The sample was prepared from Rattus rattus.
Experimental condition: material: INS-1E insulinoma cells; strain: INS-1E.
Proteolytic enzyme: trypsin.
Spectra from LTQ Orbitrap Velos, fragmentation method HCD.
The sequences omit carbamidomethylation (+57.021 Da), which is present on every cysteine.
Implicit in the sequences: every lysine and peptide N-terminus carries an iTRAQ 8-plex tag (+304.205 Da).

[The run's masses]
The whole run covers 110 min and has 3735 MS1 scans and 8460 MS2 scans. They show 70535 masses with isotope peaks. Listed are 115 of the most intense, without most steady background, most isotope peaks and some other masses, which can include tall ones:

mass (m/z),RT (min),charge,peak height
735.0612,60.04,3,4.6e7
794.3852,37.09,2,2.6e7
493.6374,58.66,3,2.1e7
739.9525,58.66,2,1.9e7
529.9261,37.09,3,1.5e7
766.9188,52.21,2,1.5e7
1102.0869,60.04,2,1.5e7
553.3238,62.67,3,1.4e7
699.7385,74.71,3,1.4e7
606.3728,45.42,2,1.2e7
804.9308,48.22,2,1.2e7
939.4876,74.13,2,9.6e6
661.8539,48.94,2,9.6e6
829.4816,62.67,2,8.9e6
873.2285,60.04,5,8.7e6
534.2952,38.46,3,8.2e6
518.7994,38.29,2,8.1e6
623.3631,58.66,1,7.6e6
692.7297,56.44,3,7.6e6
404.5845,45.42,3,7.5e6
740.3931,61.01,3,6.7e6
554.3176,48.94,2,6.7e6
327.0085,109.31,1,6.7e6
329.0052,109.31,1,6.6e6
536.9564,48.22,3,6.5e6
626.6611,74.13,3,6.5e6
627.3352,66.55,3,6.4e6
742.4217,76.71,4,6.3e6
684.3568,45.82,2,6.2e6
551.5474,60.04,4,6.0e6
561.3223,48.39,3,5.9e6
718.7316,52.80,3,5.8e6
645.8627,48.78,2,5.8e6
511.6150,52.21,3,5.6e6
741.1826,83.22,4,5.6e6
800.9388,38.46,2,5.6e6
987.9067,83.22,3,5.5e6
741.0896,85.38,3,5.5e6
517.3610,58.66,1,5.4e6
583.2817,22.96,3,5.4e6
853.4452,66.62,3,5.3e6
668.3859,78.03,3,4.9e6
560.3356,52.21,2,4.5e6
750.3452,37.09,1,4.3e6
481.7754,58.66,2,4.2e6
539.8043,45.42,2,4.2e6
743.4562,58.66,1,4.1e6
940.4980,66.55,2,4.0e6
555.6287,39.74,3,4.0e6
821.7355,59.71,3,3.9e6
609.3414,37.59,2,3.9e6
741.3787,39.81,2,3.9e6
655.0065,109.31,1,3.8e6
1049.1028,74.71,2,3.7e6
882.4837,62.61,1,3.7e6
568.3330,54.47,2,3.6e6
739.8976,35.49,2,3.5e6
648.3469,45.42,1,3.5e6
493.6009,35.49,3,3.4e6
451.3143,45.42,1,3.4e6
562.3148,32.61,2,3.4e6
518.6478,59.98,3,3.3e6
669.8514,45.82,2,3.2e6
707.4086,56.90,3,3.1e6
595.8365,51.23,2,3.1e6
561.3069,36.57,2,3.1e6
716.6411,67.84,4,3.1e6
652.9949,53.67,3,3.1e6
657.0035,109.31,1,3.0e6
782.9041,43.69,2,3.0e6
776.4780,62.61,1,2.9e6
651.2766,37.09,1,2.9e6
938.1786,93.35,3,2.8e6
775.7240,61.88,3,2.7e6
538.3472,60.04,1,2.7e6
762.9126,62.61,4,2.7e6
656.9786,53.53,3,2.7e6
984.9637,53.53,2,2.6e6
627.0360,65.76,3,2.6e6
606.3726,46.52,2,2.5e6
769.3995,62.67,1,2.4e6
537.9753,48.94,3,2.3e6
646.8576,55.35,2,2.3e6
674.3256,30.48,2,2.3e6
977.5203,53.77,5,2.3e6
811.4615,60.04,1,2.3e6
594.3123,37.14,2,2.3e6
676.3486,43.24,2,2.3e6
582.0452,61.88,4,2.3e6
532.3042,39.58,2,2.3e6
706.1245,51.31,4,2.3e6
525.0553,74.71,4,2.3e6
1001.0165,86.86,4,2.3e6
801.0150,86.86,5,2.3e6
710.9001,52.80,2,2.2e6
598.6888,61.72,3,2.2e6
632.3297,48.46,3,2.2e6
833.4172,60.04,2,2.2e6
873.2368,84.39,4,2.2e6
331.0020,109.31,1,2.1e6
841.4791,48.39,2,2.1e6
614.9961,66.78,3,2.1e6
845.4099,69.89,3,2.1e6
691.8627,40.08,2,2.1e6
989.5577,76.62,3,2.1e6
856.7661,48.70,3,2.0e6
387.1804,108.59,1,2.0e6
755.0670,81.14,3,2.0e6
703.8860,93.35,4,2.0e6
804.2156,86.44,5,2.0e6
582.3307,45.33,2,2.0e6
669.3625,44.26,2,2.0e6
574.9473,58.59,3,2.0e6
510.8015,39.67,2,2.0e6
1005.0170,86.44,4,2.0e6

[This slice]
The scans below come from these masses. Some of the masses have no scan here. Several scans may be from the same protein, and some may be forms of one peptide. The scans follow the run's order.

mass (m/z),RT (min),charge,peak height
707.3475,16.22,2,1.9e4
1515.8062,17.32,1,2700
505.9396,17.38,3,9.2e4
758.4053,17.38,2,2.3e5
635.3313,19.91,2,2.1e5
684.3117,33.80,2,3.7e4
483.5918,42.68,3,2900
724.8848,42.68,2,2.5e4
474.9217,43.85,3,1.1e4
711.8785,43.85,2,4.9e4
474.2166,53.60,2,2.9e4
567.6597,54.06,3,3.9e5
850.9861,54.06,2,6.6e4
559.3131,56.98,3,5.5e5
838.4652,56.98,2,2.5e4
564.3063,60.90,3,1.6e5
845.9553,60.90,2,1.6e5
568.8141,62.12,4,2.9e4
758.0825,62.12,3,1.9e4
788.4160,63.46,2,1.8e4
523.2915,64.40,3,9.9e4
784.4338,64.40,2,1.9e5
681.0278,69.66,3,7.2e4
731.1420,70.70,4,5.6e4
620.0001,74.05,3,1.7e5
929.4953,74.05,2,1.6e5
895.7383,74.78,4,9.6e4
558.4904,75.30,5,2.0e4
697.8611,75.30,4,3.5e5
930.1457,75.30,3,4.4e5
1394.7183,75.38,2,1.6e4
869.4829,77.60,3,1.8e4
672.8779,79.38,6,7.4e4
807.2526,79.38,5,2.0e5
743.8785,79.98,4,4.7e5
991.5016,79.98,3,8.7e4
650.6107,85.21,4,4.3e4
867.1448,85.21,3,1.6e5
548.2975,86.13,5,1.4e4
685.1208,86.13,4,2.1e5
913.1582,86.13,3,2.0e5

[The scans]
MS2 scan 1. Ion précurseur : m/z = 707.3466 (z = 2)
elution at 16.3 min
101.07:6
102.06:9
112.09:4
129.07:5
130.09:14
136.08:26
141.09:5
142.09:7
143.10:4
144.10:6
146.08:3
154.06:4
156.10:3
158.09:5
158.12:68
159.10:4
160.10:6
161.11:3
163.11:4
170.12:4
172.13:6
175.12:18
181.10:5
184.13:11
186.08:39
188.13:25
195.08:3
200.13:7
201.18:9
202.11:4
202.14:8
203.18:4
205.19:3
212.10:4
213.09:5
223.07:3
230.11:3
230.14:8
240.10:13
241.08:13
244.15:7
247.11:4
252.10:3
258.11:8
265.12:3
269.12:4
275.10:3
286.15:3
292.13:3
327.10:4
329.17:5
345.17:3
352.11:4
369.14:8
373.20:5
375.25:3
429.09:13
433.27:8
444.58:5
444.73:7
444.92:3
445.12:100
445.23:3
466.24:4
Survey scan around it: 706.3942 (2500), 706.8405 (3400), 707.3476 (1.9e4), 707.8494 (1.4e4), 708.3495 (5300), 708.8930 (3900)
First choice: QEQEEYQR [strong]
From: Unconventional myosin-Id (Myo1d, Q63357, Rattus norvegicus)
Interpreted peaks: [(136.08, "imm Y"), (175.12, "y1"), (102.06, "imm E"), (433.27, "b1"), (101.07, "imm Q"), (158.09, "y1-NH3"), (466.24, "y3"), (112.09, "imm R-NH3"), (286.15, "y2-NH3")]

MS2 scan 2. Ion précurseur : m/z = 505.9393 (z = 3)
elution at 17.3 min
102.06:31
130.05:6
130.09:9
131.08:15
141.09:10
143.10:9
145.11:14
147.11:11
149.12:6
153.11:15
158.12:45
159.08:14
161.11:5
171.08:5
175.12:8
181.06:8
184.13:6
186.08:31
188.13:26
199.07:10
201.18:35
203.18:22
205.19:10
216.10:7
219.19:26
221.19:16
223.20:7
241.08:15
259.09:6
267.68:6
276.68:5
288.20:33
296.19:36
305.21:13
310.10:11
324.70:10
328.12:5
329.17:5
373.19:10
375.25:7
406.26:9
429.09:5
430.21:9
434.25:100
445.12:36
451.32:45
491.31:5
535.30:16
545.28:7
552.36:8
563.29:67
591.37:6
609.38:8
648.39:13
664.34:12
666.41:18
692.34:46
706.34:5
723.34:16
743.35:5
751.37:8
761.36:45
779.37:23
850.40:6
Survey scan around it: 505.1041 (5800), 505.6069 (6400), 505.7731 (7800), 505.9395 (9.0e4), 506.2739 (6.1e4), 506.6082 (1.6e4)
First choice: EEESAGGTK [very strong]
From: Charged multivesicular body protein 2A (Ube2m, A0A8I5ZYZ8, Rattus norvegicus)
Interpreted peaks: [(434.25, "b1"), (563.29, "b2"), (692.34, "b3"), (761.36, "b4-H2O"), (451.32, "y1"), (296.19, "y3-H2O++"), (102.06, "imm E"), (779.37, "b4"), (666.41, "y4"), (535.30, "a2"), (131.08, "internal-SA-CO"), (241.08, "internal-EE-H2O"), (159.08, "internal-SA"), (648.39, "y4-H2O"), (305.21, "intact tag"), (664.34, "a3"), (324.70, "y4-H2O++"), (406.26, "a1"), (609.38, "y3"), (552.36, "y2"), (751.37, "a4"), (216.10, "internal-SAG"), (545.28, "b2-H2O"), (259.09, "internal-EE"), (591.37, "y3-H2O"), (267.68, "y2-H2O++"), (850.40, "b5"), (276.68, "y2++")]

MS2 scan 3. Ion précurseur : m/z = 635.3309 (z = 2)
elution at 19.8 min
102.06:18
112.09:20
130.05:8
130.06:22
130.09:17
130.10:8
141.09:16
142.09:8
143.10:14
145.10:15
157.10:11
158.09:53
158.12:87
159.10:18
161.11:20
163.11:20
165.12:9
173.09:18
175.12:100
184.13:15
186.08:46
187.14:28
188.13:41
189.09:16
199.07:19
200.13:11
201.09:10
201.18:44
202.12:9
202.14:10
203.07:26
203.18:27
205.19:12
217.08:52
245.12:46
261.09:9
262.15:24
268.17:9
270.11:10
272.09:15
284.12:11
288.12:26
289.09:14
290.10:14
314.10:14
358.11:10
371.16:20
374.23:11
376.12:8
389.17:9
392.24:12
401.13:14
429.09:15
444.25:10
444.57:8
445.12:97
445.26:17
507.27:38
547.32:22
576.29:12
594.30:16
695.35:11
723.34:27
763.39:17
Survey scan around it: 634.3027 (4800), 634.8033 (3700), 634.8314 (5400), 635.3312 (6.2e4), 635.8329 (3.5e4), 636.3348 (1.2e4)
First choice: SDSEATISR [very strong]
From: Centrosomal protein 170 (Cep170, A0A0G2K315, Rattus norvegicus)
Interpreted peaks: [(175.12, "y1"), (158.09, "y1-NH3"), (245.12, "y2-NH3"), (507.27, "b2"), (723.34, "b4"), (288.12, "internal-SEA"), (262.15, "y2"), (547.32, "y5"), (112.09, "imm R-NH3"), (102.06, "imm E"), (763.39, "y7"), (594.30, "b3"), (576.29, "b3-H2O"), (392.24, "b1"), (695.35, "a4"), (270.11, "internal-SEA-H2O"), (389.17, "internal-SEAT")]

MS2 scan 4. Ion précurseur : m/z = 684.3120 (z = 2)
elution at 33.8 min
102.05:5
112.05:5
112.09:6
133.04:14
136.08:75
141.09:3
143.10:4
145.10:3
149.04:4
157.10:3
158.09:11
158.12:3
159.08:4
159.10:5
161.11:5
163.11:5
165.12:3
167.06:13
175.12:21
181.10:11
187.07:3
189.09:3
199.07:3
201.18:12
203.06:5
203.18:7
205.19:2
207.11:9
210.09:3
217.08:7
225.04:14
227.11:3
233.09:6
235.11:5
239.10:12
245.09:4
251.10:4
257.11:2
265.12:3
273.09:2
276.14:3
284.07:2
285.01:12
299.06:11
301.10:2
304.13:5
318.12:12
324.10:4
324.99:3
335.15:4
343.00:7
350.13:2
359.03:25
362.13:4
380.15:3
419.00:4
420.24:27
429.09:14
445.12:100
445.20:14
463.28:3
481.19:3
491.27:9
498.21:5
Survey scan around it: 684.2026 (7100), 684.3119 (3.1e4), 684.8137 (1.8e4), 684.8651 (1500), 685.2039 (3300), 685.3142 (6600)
First choice: DAYSEYCR [very strong]
From: Periplakin (Ppl, A6K4P2, Rattus norvegicus)
Interpreted peaks: [(136.08, "imm Y"), (420.24, "b1"), (175.12, "y1"), (133.04, "imm C(cam)"), (318.12, "y2-NH3"), (158.09, "y1-NH3"), (491.27, "b2"), (112.09, "imm R-NH3"), (498.21, "y3"), (102.05, "imm E"), (362.13, "internal-YSE-H2O"), (335.15, "y2"), (463.28, "a2"), (481.19, "y3-NH3"), (380.15, "internal-YSE")]

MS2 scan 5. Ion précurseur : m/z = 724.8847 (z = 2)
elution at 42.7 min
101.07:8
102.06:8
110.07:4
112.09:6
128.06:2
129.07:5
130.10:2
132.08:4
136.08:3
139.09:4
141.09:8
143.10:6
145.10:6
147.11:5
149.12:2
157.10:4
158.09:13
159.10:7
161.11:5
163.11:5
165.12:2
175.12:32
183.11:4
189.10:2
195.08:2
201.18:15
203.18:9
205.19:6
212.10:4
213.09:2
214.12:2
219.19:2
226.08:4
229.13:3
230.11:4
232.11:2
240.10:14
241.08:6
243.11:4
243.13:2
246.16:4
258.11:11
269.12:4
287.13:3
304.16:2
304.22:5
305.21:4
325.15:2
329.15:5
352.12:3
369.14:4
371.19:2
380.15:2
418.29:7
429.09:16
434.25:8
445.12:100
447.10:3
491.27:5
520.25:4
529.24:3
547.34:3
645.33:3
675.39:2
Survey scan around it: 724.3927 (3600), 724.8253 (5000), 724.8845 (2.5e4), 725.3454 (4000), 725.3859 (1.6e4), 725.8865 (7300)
First choice: LEQEVNQER [very strong]
From: Breakpoint cluster region protein (Bcr, F1LXF1, Rattus norvegicus)
Interpreted peaks: [(175.12, "y1"), (158.09, "y1-NH3"), (102.06, "imm E"), (101.07, "imm Q"), (418.29, "b1"), (112.09, "imm R-NH3"), (305.21, "intact tag"), (547.34, "b2"), (529.24, "y4-NH3"), (645.33, "y5"), (287.13, "y2-NH3"), (304.16, "y2"), (675.39, "b3")]

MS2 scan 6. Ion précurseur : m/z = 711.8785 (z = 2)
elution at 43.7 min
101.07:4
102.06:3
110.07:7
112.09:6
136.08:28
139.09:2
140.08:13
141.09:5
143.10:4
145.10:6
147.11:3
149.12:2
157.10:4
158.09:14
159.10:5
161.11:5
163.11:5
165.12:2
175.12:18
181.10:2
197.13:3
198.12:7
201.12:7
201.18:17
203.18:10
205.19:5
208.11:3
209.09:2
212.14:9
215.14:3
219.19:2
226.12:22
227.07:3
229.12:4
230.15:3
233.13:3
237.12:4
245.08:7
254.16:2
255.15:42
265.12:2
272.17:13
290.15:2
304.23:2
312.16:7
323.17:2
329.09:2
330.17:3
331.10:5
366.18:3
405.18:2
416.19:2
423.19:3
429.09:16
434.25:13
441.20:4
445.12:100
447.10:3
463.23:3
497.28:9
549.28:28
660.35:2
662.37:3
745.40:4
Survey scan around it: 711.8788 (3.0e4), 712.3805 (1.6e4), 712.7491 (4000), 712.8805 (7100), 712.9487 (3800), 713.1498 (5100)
First choice: EDITYPQPR [very strong]
From: Alpha-ketoglutarate-dependent dioxygenase alkB homolog 3 (Alkbh3, Q5XIC8, Rattus norvegicus)
Interpreted peaks: [(255.15, "y2-NH3"), (136.08, "imm Y"), (549.28, "b2"), (175.12, "y1"), (158.09, "y1-NH3"), (272.17, "y2"), (434.25, "b1"), (497.28, "y4"), (312.16, "internal-DIT-H2O"), (112.09, "imm R-NH3"), (745.40, "b4-H2O"), (101.07, "imm Q"), (102.06, "imm E"), (662.37, "b3"), (330.17, "internal-DIT"), (323.17, "internal-PQP"), (254.16, "y2-H2O"), (660.35, "y5")]

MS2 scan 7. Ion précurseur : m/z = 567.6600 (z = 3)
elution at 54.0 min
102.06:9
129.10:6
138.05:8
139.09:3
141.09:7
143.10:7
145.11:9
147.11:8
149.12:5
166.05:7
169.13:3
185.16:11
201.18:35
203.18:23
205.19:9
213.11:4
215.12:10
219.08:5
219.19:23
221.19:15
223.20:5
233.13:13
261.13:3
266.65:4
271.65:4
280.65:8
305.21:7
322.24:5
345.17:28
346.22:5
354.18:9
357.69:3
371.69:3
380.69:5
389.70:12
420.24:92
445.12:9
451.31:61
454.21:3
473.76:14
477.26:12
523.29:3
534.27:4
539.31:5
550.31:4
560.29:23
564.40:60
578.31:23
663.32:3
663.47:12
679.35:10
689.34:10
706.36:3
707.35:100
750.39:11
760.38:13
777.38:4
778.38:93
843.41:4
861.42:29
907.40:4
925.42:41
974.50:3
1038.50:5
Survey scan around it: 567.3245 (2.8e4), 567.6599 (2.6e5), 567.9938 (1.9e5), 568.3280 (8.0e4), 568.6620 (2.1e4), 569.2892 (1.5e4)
First choice: DGTEAM[Oxidation]LVLK [very strong]
From: GPI-anchor transamidase component PIGU (Pigu, Q8CHJ1, Rattus norvegicus)
Interpreted peaks: [(707.35, "b4"), (778.38, "b5"), (420.24, "b1"), (451.31, "y1"), (564.40, "y2"), (925.42, "b6"), (861.42, "b6-CH4SO"), (560.29, "b3-H2O"), (578.31, "b3"), (233.13, "internal-M[Oxidation]L-CO"), (760.38, "b5-H2O"), (477.26, "b2"), (663.47, "y3"), (750.39, "a5"), (679.35, "a4"), (689.34, "b4-H2O"), (102.06, "imm E"), (305.21, "intact tag"), (1038.50, "b7"), (219.08, "internal-AM[Oxidation]"), (550.31, "a3"), (907.40, "b6-H2O"), (261.13, "internal-M[Oxidation]L"), (974.50, "b7-CH4SO")]

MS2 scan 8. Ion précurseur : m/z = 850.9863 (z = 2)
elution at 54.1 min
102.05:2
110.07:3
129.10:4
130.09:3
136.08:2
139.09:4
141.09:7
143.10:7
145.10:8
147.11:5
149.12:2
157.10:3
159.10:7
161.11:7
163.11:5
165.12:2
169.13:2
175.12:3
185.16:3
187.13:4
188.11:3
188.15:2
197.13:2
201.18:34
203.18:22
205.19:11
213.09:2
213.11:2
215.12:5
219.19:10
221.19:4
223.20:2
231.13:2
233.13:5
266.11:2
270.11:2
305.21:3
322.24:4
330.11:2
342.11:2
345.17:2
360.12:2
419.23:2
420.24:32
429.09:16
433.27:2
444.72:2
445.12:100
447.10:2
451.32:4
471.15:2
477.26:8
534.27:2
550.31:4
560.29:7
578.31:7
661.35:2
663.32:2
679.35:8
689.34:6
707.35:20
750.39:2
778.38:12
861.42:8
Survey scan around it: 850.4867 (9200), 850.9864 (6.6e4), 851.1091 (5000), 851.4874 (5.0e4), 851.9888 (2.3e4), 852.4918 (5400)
The same neutral mass as scan 7, in a different charge state and at about the same time. Recurring here: that scan's b1, b2, b3, b4, b5 and y1.
First choice: DGTEAM[Oxidation]LVLK [very strong]
From: GPI-anchor transamidase component PIGU (Pigu, Q8CHJ1, Rattus norvegicus)
Interpreted peaks: [(420.24, "b1"), (707.35, "b4"), (778.38, "b5"), (679.35, "a4"), (861.42, "b6-CH4SO"), (477.26, "b2"), (560.29, "b3-H2O"), (578.31, "b3"), (689.34, "b4-H2O"), (451.32, "y1"), (550.31, "a3"), (305.21, "intact tag"), (750.39, "a5"), (102.05, "imm E")]

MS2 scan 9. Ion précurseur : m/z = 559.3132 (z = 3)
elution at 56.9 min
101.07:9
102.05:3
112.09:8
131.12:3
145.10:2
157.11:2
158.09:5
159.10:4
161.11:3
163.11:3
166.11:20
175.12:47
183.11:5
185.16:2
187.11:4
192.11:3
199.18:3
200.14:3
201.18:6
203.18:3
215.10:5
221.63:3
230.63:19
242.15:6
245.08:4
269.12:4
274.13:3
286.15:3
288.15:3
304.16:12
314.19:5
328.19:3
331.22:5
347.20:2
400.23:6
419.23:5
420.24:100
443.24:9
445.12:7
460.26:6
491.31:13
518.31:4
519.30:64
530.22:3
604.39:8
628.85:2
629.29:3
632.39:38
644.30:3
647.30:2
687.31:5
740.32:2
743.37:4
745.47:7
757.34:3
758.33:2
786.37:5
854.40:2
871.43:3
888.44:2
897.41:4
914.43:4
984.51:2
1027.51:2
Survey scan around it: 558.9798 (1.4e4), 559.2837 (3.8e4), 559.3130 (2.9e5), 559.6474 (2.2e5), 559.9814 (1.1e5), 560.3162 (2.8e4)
First choice: DVLLQVEDERR [very strong]
From: Myosin-9 (Myh9, Q62812, Rattus norvegicus)
Interpreted peaks: [(420.24, "b1"), (519.30, "b2"), (175.12, "y1"), (632.39, "b3"), (166.11, "y2++"), (230.63, "y3++"), (491.31, "a2"), (101.07, "imm Q"), (443.24, "y3-NH3"), (112.09, "imm R-NH3"), (604.39, "a3"), (745.47, "b4"), (460.26, "y3"), (242.15, "internal-LQ"), (158.09, "y1-NH3"), (786.37, "y6-NH3"), (314.19, "y2-NH3"), (687.31, "y5-NH3"), (331.22, "y2"), (245.08, "internal-ED"), (914.43, "y7-NH3"), (286.15, "internal-ER"), (288.15, "y4++"), (221.63, "y3-H2O++"), (530.22, "internal-EDER"), (102.05, "imm E"), (628.85, "y10++"), (157.11, "y1-H2O"), (1027.51, "y8-NH3")]

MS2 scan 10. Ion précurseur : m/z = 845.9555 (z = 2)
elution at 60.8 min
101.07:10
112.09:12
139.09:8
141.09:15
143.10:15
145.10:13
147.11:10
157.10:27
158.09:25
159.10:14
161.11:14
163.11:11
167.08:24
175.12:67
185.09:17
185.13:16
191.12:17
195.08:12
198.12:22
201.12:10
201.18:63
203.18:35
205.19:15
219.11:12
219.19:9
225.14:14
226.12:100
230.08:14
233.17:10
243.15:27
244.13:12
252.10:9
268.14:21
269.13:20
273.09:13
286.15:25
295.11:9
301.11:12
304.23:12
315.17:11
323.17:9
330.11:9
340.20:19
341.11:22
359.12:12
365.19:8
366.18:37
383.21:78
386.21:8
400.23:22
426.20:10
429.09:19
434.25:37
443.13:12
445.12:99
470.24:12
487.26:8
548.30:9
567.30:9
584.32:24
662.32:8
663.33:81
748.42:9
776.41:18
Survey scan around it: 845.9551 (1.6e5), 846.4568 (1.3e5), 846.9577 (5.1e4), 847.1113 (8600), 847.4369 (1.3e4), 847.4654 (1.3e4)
First choice: EGGDIAFIPSPQR [very strong]
From: Voltage-dependent L-type calcium channel subunit beta-3 (Cacnb3, P54287, Rattus norvegicus)
Interpreted peaks: [(663.33, "b4"), (383.21, "y3-NH3"), (175.12, "y1"), (434.25, "b1"), (286.15, "y2-NH3"), (158.09, "y1-NH3"), (584.32, "y5"), (400.23, "y3"), (340.20, "y6-H2O++"), (776.41, "b5"), (230.08, "internal-GGD"), (112.09, "imm R-NH3"), (470.24, "y4-NH3"), (101.07, "imm Q"), (548.30, "b3"), (567.30, "y5-NH3"), (748.42, "a5"), (487.26, "y4")]

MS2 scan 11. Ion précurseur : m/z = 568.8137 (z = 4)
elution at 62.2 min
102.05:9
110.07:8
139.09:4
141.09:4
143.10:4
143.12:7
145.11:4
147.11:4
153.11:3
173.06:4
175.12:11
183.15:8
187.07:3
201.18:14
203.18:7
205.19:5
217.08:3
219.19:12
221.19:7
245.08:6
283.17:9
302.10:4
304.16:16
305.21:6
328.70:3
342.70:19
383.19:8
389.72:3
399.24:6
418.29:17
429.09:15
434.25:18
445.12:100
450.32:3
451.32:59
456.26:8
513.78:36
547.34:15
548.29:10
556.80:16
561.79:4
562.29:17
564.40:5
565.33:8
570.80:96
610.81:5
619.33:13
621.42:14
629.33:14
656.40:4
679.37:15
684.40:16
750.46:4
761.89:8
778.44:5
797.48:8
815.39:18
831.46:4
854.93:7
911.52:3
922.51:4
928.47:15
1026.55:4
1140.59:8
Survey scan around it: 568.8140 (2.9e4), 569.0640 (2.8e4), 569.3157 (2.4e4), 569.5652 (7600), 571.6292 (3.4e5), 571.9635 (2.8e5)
First choice: ELHLNDNPLGDEGLK [very strong]
From: Ribonuclease inhibitor (Rnh1, P29315, Rattus norvegicus)
Interpreted peaks: [(570.80, "b7++"), (451.32, "y1"), (513.78, "b6++"), (342.70, "b3++"), (434.25, "b1"), (562.29, "b7-NH3++"), (684.40, "b3"), (547.34, "b2"), (621.42, "y3"), (619.33, "b8++"), (102.05, "imm E"), (761.89, "b11++"), (456.26, "b5++"), (1140.59, "b7"), (797.48, "b4"), (383.19, "internal-PLGD"), (110.07, "imm H"), (854.93, "b13++"), (305.21, "intact tag"), (399.24, "b4++"), (245.08, "internal-DE"), (564.40, "y2"), (610.81, "b8-NH3++"), (561.79, "b7-H2O++"), (922.51, "y6"), (302.10, "internal-GDE"), (656.40, "a3"), (1026.55, "b6"), (173.06, "internal-GD"), (750.46, "y4"), (217.08, "internal-DE-CO"), (187.07, "internal-EG"), (911.52, "b5")]
Likely co-fragmented peptide: IM[Oxidation]NVIGEPIDER (3+), giving y1 175.12, y2 304.16, b2 565.33, y5 629.33, b3 679.37, b4 778.44, y7 815.39, y8 928.47

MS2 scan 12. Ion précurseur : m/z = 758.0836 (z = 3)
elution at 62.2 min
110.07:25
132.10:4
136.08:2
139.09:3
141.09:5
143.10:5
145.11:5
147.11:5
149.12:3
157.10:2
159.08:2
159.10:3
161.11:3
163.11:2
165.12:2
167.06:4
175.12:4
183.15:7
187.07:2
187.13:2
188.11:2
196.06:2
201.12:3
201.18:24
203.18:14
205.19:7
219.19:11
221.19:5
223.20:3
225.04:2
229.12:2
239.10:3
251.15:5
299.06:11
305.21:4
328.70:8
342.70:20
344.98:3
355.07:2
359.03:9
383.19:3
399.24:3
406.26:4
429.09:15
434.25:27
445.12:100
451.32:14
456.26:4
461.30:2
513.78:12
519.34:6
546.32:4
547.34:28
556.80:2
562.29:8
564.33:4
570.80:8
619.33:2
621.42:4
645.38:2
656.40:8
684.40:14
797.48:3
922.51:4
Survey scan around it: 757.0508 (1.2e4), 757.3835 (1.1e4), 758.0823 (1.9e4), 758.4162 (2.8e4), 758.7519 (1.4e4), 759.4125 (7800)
The same neutral mass as scan 11, in a different charge state and at about the same time. Shared peaks include that scan's b4++, b5++, b6++, b7++, b8++, y1, y3 and y6.
First choice: ELHLNDNPLGDEGLK [very strong]
From: Ribonuclease inhibitor (Rnh1, P29315, Rattus norvegicus)
Interpreted peaks: [(547.34, "b2"), (434.25, "b1"), (110.07, "imm H"), (342.70, "b3++"), (451.32, "y1"), (684.40, "b3"), (513.78, "b6++"), (656.40, "a3"), (570.80, "b7++"), (562.29, "b7-NH3++"), (519.34, "a2"), (305.21, "intact tag"), (922.51, "y6"), (621.42, "y3"), (456.26, "b5++"), (406.26, "a1"), (383.19, "internal-PLGD"), (399.24, "b4++"), (797.48, "b4"), (619.33, "b8++")]

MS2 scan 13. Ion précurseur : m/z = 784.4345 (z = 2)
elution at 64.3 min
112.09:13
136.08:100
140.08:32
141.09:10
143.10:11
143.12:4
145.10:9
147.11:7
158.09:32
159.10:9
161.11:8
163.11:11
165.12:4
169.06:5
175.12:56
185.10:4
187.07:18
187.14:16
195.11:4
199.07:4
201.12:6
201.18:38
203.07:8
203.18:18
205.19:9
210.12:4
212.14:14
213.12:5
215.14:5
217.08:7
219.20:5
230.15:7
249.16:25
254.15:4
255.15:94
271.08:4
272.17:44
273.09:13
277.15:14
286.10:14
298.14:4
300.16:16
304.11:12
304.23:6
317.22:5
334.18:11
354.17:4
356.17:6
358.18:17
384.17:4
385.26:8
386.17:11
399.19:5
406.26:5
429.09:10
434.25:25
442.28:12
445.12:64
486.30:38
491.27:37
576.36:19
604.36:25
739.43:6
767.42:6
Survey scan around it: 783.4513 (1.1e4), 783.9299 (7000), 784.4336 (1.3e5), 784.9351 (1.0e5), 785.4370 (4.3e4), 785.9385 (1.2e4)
First choice: EGLYLSDTLPR [very strong]
From: Pleckstrin homology-like domain, family B, member 2 (Phldb2, D4A779, Rattus norvegicus)
Interpreted peaks: [(136.08, "imm Y"), (255.15, "y2-NH3"), (175.12, "y1"), (272.17, "y2"), (486.30, "y4"), (491.27, "b2"), (158.09, "y1-NH3"), (434.25, "b1"), (604.36, "b3"), (249.16, "internal-LY-CO"), (576.36, "a3"), (187.14, "internal-TL-CO"), (286.10, "internal-SDT-H2O"), (277.15, "internal-LY"), (112.09, "imm R-NH3"), (304.11, "internal-SDT"), (334.18, "internal-GLY"), (203.07, "internal-SD"), (385.26, "y3"), (217.08, "internal-DT"), (767.42, "b4"), (739.43, "a4"), (201.12, "internal-LS"), (215.14, "internal-TL"), (406.26, "a1"), (199.07, "internal-DT-H2O")]

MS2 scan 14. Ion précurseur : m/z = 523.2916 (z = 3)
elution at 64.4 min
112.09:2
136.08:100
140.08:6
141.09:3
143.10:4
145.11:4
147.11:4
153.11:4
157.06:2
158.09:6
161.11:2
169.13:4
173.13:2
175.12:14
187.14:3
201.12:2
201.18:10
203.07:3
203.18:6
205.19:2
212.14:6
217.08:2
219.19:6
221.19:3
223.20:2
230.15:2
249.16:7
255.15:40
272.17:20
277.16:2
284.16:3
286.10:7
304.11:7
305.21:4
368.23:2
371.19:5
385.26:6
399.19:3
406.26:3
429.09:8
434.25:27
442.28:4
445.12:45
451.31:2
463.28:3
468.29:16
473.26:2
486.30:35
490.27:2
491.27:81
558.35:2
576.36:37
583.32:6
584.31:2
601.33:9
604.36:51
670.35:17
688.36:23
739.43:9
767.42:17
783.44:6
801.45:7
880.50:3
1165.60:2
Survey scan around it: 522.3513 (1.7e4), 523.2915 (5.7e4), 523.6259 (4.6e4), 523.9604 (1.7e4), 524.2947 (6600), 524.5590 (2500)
Same neutral mass as scan 13, at another charge and at about the same time. Shared peaks include scan 13's b1, b2, b3, b4, y1, y2, y3 and y4.
First choice: EGLYLSDTLPR [very strong]
From: Pleckstrin homology-like domain, family B, member 2 (Phldb2, D4A779, Rattus norvegicus)
Interpreted peaks: [(136.08, "imm Y"), (491.27, "b2"), (604.36, "b3"), (255.15, "y2-NH3"), (576.36, "a3"), (486.30, "y4"), (434.25, "b1"), (688.36, "y6"), (272.17, "y2"), (767.42, "b4"), (670.35, "y6-H2O"), (468.29, "y4-H2O"), (175.12, "y1"), (739.43, "a4"), (601.33, "y5"), (249.16, "internal-LY-CO"), (801.45, "y7"), (304.11, "internal-SDT"), (286.10, "internal-SDT-H2O"), (158.09, "y1-NH3"), (583.32, "y5-H2O"), (783.44, "y7-H2O"), (385.26, "y3"), (305.21, "intact tag"), (203.07, "internal-SD"), (463.28, "a2"), (406.26, "a1"), (880.50, "b5"), (201.12, "internal-LS"), (112.09, "imm R-NH3"), (217.08, "internal-DT"), (473.26, "b2-H2O"), (277.16, "internal-LY"), (173.13, "internal-LS-CO"), (1165.60, "b8-H2O"), (368.23, "y3-NH3")]

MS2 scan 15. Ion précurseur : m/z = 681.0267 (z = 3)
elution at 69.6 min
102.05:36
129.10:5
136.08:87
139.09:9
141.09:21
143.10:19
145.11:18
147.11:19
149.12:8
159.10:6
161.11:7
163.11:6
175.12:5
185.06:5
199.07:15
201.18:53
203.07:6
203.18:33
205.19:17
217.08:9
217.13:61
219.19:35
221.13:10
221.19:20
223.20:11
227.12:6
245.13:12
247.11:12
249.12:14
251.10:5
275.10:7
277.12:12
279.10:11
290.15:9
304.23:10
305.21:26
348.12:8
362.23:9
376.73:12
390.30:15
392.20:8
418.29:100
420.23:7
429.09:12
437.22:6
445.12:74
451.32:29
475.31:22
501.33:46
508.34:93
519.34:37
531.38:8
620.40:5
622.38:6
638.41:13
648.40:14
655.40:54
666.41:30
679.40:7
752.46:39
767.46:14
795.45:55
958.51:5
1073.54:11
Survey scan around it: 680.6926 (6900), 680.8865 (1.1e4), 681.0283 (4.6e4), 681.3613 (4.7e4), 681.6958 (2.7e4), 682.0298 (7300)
First choice: LTFEYDSEPFGK [very strong]
From: Cryptochrome-2 (Cry2, Q923I8, Rattus norvegicus)
Interpreted peaks: [(418.29, "b1"), (508.34, "y2"), (136.08, "imm Y"), (217.13, "internal-PF-CO"), (795.45, "b4"), (655.40, "y3"), (501.33, "b2-H2O"), (752.46, "y4"), (519.34, "b2"), (102.05, "imm E"), (666.41, "b3"), (451.32, "y1"), (305.21, "intact tag"), (390.30, "a1"), (199.07, "internal-SE-H2O"), (648.40, "b3-H2O"), (767.46, "a4"), (249.12, "internal-TF"), (638.41, "a3"), (277.12, "internal-FE"), (245.13, "internal-PF"), (376.73, "y4++"), (1073.54, "b6"), (279.10, "internal-YD"), (221.13, "internal-TF-CO"), (217.08, "internal-SE"), (203.07, "internal-DS"), (958.51, "b5"), (185.06, "internal-DS-H2O"), (251.10, "internal-YD-CO")]

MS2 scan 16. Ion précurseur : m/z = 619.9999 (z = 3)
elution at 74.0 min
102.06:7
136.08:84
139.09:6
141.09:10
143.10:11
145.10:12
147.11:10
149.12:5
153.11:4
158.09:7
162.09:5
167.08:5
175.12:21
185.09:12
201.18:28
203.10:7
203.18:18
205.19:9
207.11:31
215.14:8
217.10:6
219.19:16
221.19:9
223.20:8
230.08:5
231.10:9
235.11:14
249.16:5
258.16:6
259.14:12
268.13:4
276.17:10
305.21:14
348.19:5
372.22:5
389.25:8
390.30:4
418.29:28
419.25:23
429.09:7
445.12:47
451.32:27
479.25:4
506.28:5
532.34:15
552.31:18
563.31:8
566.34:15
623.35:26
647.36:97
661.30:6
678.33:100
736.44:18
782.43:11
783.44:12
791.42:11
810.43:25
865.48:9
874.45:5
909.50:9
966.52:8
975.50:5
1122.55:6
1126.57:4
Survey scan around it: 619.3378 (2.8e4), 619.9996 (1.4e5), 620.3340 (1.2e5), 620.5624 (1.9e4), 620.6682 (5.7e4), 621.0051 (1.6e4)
First choice: NSGDITTELAYLTR [very strong]
From: Leukocyte receptor cluster member 8 (Leng8, A0A8I6GKE0, Rattus norvegicus)
Interpreted peaks: [(678.33, "b4"), (136.08, "imm Y"), (207.11, "internal-AY-CO"), (623.35, "y5"), (419.25, "b1"), (175.12, "y1"), (552.31, "y4"), (736.44, "y6"), (305.21, "intact tag"), (235.11, "internal-AY"), (185.09, "internal-TT-H2O"), (259.14, "y2-NH3"), (791.42, "b5"), (276.17, "y2"), (231.10, "internal-TE"), (865.48, "y7"), (389.25, "y3"), (966.52, "y8"), (563.31, "b3"), (215.14, "internal-IT"), (102.06, "imm E"), (203.10, "internal-TT"), (158.09, "y1-NH3"), (1122.55, "b8"), (258.16, "y2-H2O"), (661.30, "b4-NH3"), (975.50, "b7-H2O"), (348.19, "internal-LAY"), (874.45, "b6-H2O"), (506.28, "b2"), (372.22, "y3-NH3")]

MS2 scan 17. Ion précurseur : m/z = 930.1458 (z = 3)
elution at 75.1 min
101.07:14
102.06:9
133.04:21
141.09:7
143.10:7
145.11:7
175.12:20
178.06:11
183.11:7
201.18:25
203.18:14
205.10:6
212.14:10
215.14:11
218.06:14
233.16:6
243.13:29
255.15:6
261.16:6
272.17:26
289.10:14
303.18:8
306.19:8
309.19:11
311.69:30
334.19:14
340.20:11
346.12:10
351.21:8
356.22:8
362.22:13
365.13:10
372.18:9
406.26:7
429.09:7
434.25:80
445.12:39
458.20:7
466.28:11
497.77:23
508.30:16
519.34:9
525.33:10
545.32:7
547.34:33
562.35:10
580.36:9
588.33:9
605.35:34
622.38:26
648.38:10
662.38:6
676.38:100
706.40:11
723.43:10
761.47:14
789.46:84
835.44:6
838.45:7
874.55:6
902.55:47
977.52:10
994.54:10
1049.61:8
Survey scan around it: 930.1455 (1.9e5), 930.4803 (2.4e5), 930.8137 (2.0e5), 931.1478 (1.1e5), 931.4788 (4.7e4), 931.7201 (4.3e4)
First choice: ELELLFGCQVEGDAAETPPRPR [very strong]
From: Dual specificity mitogen-activated protein kinase kinase 1 (Map2k1, Q01986, Rattus norvegicus)
Interpreted peaks: [(676.38, "b3"), (789.46, "b4"), (434.25, "b1"), (902.55, "b5"), (605.35, "y5-NH3"), (547.34, "b2"), (311.69, "y5++"), (243.13, "internal-LE"), (622.38, "y5"), (272.17, "y2"), (497.77, "y9++"), (133.04, "imm C(cam)"), (175.12, "y1"), (508.30, "y4-NH3"), (218.06, "internal-GC"), (289.10, "internal-CQ"), (761.47, "a4"), (101.07, "imm Q"), (362.22, "y6++"), (215.14, "internal-LE-CO"), (706.40, "y6-NH3"), (648.38, "a3"), (525.33, "y4"), (977.52, "y9-NH3"), (346.12, "internal-GCQ"), (994.54, "y9"), (723.43, "y6"), (365.13, "internal-FGC"), (519.34, "a2"), (102.06, "imm E"), (1049.61, "b6"), (303.18, "y5-NH3++"), (356.22, "internal-LEL"), (351.21, "internal-PPR"), (406.26, "a1"), (233.16, "internal-LF-CO"), (874.55, "a5"), (255.15, "y2-NH3"), (205.10, "internal-FG"), (261.16, "internal-LF"), (835.44, "y7-NH3")]

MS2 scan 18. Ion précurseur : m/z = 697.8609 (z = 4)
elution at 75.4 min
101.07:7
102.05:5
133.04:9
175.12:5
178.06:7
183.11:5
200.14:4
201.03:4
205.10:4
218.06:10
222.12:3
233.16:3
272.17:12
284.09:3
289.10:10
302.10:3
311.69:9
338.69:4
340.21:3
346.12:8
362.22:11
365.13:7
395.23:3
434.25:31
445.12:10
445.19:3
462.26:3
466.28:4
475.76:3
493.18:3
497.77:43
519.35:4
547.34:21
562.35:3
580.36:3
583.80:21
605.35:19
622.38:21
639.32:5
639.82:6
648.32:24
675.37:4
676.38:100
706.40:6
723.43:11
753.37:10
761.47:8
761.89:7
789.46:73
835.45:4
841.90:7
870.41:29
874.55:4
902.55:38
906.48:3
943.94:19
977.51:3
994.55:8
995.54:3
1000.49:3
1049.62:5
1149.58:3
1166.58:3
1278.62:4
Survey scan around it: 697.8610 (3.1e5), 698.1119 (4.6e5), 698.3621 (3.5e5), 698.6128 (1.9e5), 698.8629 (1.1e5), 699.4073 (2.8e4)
Same neutral mass as scan 17, at another charge and at about the same time. The peaks in common include that scan's y1, y2, y5, y5++, y6, y6++, y9 and y9++.
First choice: ELELLFGCQVEGDAAETPPRPR [very strong]
From: Dual specificity mitogen-activated protein kinase kinase 1 (Map2k1, Q01986, Rattus norvegicus)
Interpreted peaks: [(676.38, "b3"), (789.46, "b4"), (497.77, "y9++"), (902.55, "b5"), (434.25, "b1"), (870.41, "y16++"), (648.32, "y12++"), (583.80, "y11++"), (547.34, "b2"), (622.38, "y5"), (943.94, "y17++"), (605.35, "y5-NH3"), (272.17, "y2"), (723.43, "y6"), (362.22, "y6++"), (753.37, "y14-NH3++"), (289.10, "internal-CQ"), (218.06, "internal-GC"), (133.04, "imm C(cam)"), (311.69, "y5++"), (994.55, "y9"), (346.12, "internal-GCQ"), (761.47, "a4"), (761.89, "y14++"), (365.13, "internal-FGC"), (841.90, "y15++"), (101.07, "imm Q"), (706.40, "y6-NH3"), (639.82, "y12-NH3++"), (102.05, "imm E"), (639.32, "y12-H2O++"), (1049.62, "b6"), (175.12, "y1"), (519.35, "a2"), (874.55, "a5"), (1278.62, "y12-NH3"), (205.10, "internal-FG"), (835.45, "y7-NH3"), (1149.58, "y11-NH3"), (462.26, "y8++"), (445.19, "internal-GCQV"), (977.51, "y9-NH3"), (284.09, "internal-EGD-H2O"), (302.10, "internal-EGD"), (995.54, "y9 13C"), (906.48, "y8-NH3"), (493.18, "internal-FGCQ"), (1000.49, "y18++"), (1166.58, "y11")]

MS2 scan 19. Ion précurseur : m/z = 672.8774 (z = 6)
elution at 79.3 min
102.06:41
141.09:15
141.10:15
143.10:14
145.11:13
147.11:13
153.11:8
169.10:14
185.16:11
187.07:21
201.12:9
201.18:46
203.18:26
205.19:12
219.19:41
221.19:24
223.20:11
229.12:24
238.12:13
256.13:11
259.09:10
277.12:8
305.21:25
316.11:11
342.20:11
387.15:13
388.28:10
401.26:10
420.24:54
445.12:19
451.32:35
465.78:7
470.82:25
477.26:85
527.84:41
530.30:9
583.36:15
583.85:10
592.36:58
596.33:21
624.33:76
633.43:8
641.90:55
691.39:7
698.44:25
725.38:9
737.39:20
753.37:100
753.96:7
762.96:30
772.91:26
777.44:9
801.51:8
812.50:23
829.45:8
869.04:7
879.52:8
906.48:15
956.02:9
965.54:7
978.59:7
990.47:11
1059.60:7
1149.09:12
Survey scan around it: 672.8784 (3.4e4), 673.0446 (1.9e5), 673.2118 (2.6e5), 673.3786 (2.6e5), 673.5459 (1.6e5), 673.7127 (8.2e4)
First choice: NGFEPASLKEEVGEEAIVELVENGKK [strong]
From: Myosin-9 (Myh9, Q62812, Rattus norvegicus)
Interpreted peaks: [(592.36, "y5++"), (641.90, "y6++"), (102.06, "imm E"), (527.84, "y4++"), (451.32, "y1"), (762.96, "y8++"), (698.44, "y7++"), (470.82, "y3++"), (305.21, "intact tag"), (812.50, "y9++"), (583.36, "y5-H2O++"), (238.12, "internal-PAS-H2O"), (387.15, "internal-GEEA"), (316.11, "internal-GEE"), (342.20, "internal-IVE"), (256.13, "internal-PAS"), (583.85, "y5-NH3++"), (801.51, "internal-PASLK"), (691.39, "internal-KEE"), (753.96, "y8-H2O++"), (869.04, "y10++")]

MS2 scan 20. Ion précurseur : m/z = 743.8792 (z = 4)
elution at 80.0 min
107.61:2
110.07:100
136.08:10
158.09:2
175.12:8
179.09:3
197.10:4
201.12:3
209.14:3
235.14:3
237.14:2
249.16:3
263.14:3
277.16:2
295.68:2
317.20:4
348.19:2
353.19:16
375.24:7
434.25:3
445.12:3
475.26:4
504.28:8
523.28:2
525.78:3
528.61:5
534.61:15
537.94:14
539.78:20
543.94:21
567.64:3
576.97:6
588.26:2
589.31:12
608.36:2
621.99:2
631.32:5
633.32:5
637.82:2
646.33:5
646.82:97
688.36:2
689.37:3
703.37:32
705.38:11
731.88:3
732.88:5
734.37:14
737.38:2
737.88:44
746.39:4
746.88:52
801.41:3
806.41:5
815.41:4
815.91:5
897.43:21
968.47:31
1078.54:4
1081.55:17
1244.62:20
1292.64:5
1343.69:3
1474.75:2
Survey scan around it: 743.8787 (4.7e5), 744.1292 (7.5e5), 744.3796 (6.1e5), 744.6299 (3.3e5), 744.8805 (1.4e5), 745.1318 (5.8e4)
First choice: ERDPFEVDLSHVYLAYTEESLR [very strong]
From: Kinesin-like protein (Kif3a, A0A8I6AP89, Rattus norvegicus)
Interpreted peaks: [(110.07, "imm H"), (646.82, "b8++"), (746.88, "b10++"), (737.88, "b10-H2O++"), (703.37, "b9++"), (968.47, "y8"), (897.43, "y7"), (543.94, "b11+++"), (1244.62, "y10"), (539.78, "b6++"), (1081.55, "y9"), (353.19, "b3++"), (734.37, "y6"), (589.31, "b7++"), (705.38, "b3"), (136.08, "imm Y"), (504.28, "y4"), (175.12, "y1"), (375.24, "y3"), (576.97, "b12+++"), (633.32, "y5"), (631.32, "b13+++"), (815.91, "b11++ 13C"), (1292.64, "b8"), (806.41, "b11-H2O++"), (815.41, "b11++"), (1078.54, "b6"), (475.26, "b5++"), (1343.69, "y11"), (731.88, "y12-H2O++"), (201.12, "internal-LS"), (235.14, "internal-VY-CO"), (263.14, "internal-VY"), (249.16, "internal-YL-CO"), (434.25, "b1"), (209.14, "internal-HV-CO"), (688.36, "b3-NH3"), (1474.75, "b10-H2O"), (237.14, "internal-HV"), (277.16, "internal-YL"), (637.82, "b8-H2O++"), (158.09, "y1-NH3"), (588.26, "internal-PFEVD"), (295.68, "b2++"), (348.19, "internal-YLA")]

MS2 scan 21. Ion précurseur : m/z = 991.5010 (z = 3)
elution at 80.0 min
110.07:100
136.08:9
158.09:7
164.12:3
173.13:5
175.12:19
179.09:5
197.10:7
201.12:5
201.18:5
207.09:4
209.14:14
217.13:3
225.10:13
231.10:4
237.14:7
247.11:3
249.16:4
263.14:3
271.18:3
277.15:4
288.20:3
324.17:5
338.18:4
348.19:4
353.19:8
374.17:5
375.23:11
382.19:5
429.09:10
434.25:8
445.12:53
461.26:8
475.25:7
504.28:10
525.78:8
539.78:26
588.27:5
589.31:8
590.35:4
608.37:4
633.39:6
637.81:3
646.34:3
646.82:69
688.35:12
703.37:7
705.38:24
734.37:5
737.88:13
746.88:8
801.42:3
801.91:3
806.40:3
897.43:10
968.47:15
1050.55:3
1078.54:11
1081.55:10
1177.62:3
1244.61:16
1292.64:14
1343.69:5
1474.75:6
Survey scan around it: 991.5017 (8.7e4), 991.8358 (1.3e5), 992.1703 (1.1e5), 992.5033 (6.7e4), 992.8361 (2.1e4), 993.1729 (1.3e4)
The same neutral mass as scan 20, at another charge and at about the same time. Shared peaks include that scan's y3, y4, y6, y7, y8, y9, y10 and y11.
First choice: ERDPFEVDLSHVYLAYTEESLR [very strong]
From: Kinesin-like protein (Kif3a, A0A8I6AP89, Rattus norvegicus)
Interpreted peaks: [(110.07, "imm H"), (646.82, "b8++"), (539.78, "b6++"), (705.38, "b3"), (175.12, "y1"), (1244.61, "y10"), (968.47, "y8"), (209.14, "internal-HV-CO"), (1292.64, "b8"), (225.10, "internal-SH"), (737.88, "b10-H2O++"), (688.35, "b3-NH3"), (1078.54, "b6"), (375.23, "y3"), (1081.55, "y9"), (897.43, "y7"), (504.28, "y4"), (136.08, "imm Y"), (353.19, "b3++"), (434.25, "b1"), (746.88, "b10++"), (589.31, "b7++"), (197.10, "internal-SH-CO"), (237.14, "internal-HV"), (703.37, "b9++"), (158.09, "y1-NH3"), (475.25, "b5++"), (1474.75, "b10-H2O"), (324.17, "internal-SHV"), (734.37, "y6"), (588.27, "internal-PFEVD"), (201.12, "internal-LS"), (173.13, "internal-LS-CO"), (374.17, "internal-PFE"), (1343.69, "y11"), (338.18, "internal-LSH"), (590.35, "b2"), (231.10, "internal-TE"), (277.15, "internal-YL"), (348.19, "internal-YLA"), (207.09, "internal-SH-H2O"), (249.16, "internal-YL-CO"), (806.40, "b11-H2O++"), (1050.55, "a6"), (1177.62, "b7"), (263.14, "internal-VY"), (637.81, "b8-H2O++"), (288.20, "y2"), (271.18, "y2-NH3")]

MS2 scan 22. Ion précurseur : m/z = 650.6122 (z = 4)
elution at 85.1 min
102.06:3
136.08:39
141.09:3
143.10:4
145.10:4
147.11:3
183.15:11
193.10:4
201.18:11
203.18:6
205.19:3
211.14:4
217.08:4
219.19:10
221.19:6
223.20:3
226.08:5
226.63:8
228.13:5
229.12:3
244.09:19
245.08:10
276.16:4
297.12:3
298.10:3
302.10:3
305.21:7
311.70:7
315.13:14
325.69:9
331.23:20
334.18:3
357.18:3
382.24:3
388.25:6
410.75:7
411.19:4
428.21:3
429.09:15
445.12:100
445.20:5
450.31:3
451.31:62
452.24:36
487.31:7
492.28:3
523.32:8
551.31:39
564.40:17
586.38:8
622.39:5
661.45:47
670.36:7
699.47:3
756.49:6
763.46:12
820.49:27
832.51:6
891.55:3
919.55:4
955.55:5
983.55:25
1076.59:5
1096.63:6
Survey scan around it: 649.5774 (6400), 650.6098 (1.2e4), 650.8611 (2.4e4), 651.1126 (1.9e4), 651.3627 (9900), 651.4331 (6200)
First choice: M[Oxidation]VVLGYINEAIDEGNPLK [very strong]
From: IQ motif containing GTPase activating protein 2 (Iqgap2, A0A8I6AM38, Rattus norvegicus)
Interpreted peaks: [(451.31, "y1"), (661.45, "y3"), (136.08, "imm Y"), (551.31, "b2"), (452.24, "b1"), (820.49, "b5"), (983.55, "b6"), (331.23, "y3++"), (244.09, "internal-NE"), (564.40, "y2"), (315.13, "internal-NEA"), (763.46, "b4"), (183.15, "internal-PL-CO"), (245.08, "internal-DE"), (523.32, "a2"), (586.38, "b3-CH4SO"), (305.21, "intact tag"), (487.31, "b2-CH4SO"), (388.25, "y4++"), (756.49, "b5-CH4SO"), (1096.63, "b7"), (832.51, "y5"), (226.08, "internal-NE-H2O"), (228.13, "internal-IN"), (1076.59, "y7"), (955.55, "a6"), (622.39, "a3"), (919.55, "b6-CH4SO"), (217.08, "internal-DE-CO"), (211.14, "internal-PL"), (357.18, "internal-INE"), (428.21, "internal-INEA"), (229.12, "internal-ID"), (102.06, "imm E"), (699.47, "b4-CH4SO"), (302.10, "internal-DEG"), (297.12, "internal-NEA-H2O"), (334.18, "internal-LGY")]

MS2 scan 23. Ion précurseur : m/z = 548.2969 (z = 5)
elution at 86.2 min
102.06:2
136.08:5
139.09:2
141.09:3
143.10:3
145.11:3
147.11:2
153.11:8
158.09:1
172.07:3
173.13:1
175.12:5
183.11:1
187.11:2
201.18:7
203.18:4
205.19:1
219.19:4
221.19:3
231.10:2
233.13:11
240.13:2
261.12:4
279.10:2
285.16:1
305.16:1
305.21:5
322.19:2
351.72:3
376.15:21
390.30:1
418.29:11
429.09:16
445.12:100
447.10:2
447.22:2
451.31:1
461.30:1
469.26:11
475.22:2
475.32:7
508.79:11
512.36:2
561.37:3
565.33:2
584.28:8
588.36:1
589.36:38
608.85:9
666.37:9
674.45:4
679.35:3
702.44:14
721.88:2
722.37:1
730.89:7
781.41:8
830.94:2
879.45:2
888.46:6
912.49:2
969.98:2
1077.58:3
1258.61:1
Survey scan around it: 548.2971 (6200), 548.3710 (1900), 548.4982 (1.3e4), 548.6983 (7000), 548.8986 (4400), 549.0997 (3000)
First choice: LGNLPYDVTEDSIKDFFR [very strong]
From: Eukaryotic translation initiation factor 4B (Eif4b, Q5RKG9, Rattus norvegicus)
Interpreted peaks: [(589.36, "b3"), (376.15, "internal-PYD"), (702.44, "b4"), (469.26, "y3"), (233.13, "internal-PY-CO"), (418.29, "b1"), (508.79, "y5++"), (608.85, "y7++"), (666.37, "y8++"), (781.41, "y10++"), (584.28, "y4"), (730.89, "y9++"), (475.32, "b2"), (888.46, "y12++"), (305.21, "intact tag"), (136.08, "imm Y"), (175.12, "y1"), (261.12, "internal-PY"), (674.45, "a4"), (679.35, "y14+++"), (1077.58, "b7"), (172.07, "internal-GN"), (561.37, "a3"), (322.19, "y2"), (830.94, "y11++"), (969.98, "y13++"), (565.33, "y6++"), (879.45, "y12-H2O++"), (102.06, "imm E"), (475.22, "internal-PYDV"), (721.88, "y9-H2O++"), (279.10, "internal-YD"), (231.10, "internal-TE"), (305.16, "y2-NH3"), (390.30, "a1"), (285.16, "internal-GNL"), (722.37, "y9-NH3++"), (158.09, "y1-NH3")]

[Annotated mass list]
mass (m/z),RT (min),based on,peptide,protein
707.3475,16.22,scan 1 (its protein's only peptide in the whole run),QEQEEYQR,Myo1d (rests on one peptide)
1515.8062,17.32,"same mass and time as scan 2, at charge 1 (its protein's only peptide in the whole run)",EEESAGGTK,Ube2m (rests on one peptide)
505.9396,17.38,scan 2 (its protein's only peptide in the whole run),EEESAGGTK,Ube2m (rests on one peptide)
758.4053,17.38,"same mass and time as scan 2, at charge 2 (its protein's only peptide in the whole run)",EEESAGGTK,Ube2m (rests on one peptide)
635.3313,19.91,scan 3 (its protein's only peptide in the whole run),SDSEATISR,Cep170 (rests on one peptide)
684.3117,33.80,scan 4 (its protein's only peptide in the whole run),DAYSEYCR,Ppl (rests on one peptide)
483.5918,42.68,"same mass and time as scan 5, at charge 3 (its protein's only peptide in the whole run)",LEQEVNQER,Bcr (rests on one peptide)
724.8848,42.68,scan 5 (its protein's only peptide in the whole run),LEQEVNQER,Bcr (rests on one peptide)
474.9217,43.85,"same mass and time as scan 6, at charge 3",EDITYPQPR,Alkbh3
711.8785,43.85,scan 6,EDITYPQPR,Alkbh3
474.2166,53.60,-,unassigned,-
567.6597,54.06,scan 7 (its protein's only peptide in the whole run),DGTEAM[Oxidation]LVLK,Pigu (rests on one peptide)
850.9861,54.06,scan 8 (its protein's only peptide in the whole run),DGTEAM[Oxidation]LVLK,Pigu (rests on one peptide)
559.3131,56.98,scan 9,DVLLQVEDERR,Myh9
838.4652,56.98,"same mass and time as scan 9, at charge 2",DVLLQVEDERR,Myh9
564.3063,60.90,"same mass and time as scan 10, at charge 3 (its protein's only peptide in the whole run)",EGGDIAFIPSPQR,Cacnb3 (rests on one peptide)
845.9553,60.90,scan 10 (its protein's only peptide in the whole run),EGGDIAFIPSPQR,Cacnb3 (rests on one peptide)
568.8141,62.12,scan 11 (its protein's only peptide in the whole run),ELHLNDNPLGDEGLK,Rnh1 (rests on one peptide)
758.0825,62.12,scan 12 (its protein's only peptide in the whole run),ELHLNDNPLGDEGLK,Rnh1 (rests on one peptide)
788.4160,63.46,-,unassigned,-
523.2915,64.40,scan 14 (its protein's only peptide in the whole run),EGLYLSDTLPR,Phldb2 (rests on one peptide)
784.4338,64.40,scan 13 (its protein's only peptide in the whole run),EGLYLSDTLPR,Phldb2 (rests on one peptide)
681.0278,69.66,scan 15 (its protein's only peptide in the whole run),LTFEYDSEPFGK,Cry2 (rests on one peptide)
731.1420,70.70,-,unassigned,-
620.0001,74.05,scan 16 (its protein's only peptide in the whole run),NSGDITTELAYLTR,Leng8 (rests on one peptide)
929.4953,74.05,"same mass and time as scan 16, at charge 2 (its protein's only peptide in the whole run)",NSGDITTELAYLTR,Leng8 (rests on one peptide)
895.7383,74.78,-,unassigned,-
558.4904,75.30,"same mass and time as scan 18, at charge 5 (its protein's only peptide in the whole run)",ELELLFGCQVEGDAAETPPRPR,Map2k1 (rests on one peptide)
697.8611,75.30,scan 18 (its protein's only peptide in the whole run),ELELLFGCQVEGDAAETPPRPR,Map2k1 (rests on one peptide)
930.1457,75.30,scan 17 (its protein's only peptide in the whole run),ELELLFGCQVEGDAAETPPRPR,Map2k1 (rests on one peptide)
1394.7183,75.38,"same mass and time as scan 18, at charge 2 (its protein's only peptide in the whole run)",ELELLFGCQVEGDAAETPPRPR,Map2k1 (rests on one peptide)
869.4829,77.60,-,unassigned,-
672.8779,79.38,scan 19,NGFEPASLKEEVGEEAIVELVENGKK,Myh9
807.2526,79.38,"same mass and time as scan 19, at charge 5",NGFEPASLKEEVGEEAIVELVENGKK,Myh9
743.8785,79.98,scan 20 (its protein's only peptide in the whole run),ERDPFEVDLSHVYLAYTEESLR,Kif3a (rests on one peptide)
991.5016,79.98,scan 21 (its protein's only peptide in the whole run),ERDPFEVDLSHVYLAYTEESLR,Kif3a (rests on one peptide)
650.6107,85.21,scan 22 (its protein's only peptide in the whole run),M[Oxidation]VVLGYINEAIDEGNPLK,Iqgap2 (rests on one peptide)
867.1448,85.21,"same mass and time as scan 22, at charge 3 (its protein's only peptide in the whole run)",M[Oxidation]VVLGYINEAIDEGNPLK,Iqgap2 (rests on one peptide)
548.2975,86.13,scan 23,LGNLPYDVTEDSIKDFFR,Eif4b
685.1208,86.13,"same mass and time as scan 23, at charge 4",LGNLPYDVTEDSIKDFFR,Eif4b
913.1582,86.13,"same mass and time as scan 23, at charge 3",LGNLPYDVTEDSIKDFFR,Eif4b

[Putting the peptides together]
- Scans 9 and 19: 2 peptides of Myosin-9 (Myh9, Q62812, Rattus norvegicus). These scans cover residues 39-64 and 1847-1857 of its 1961 residues.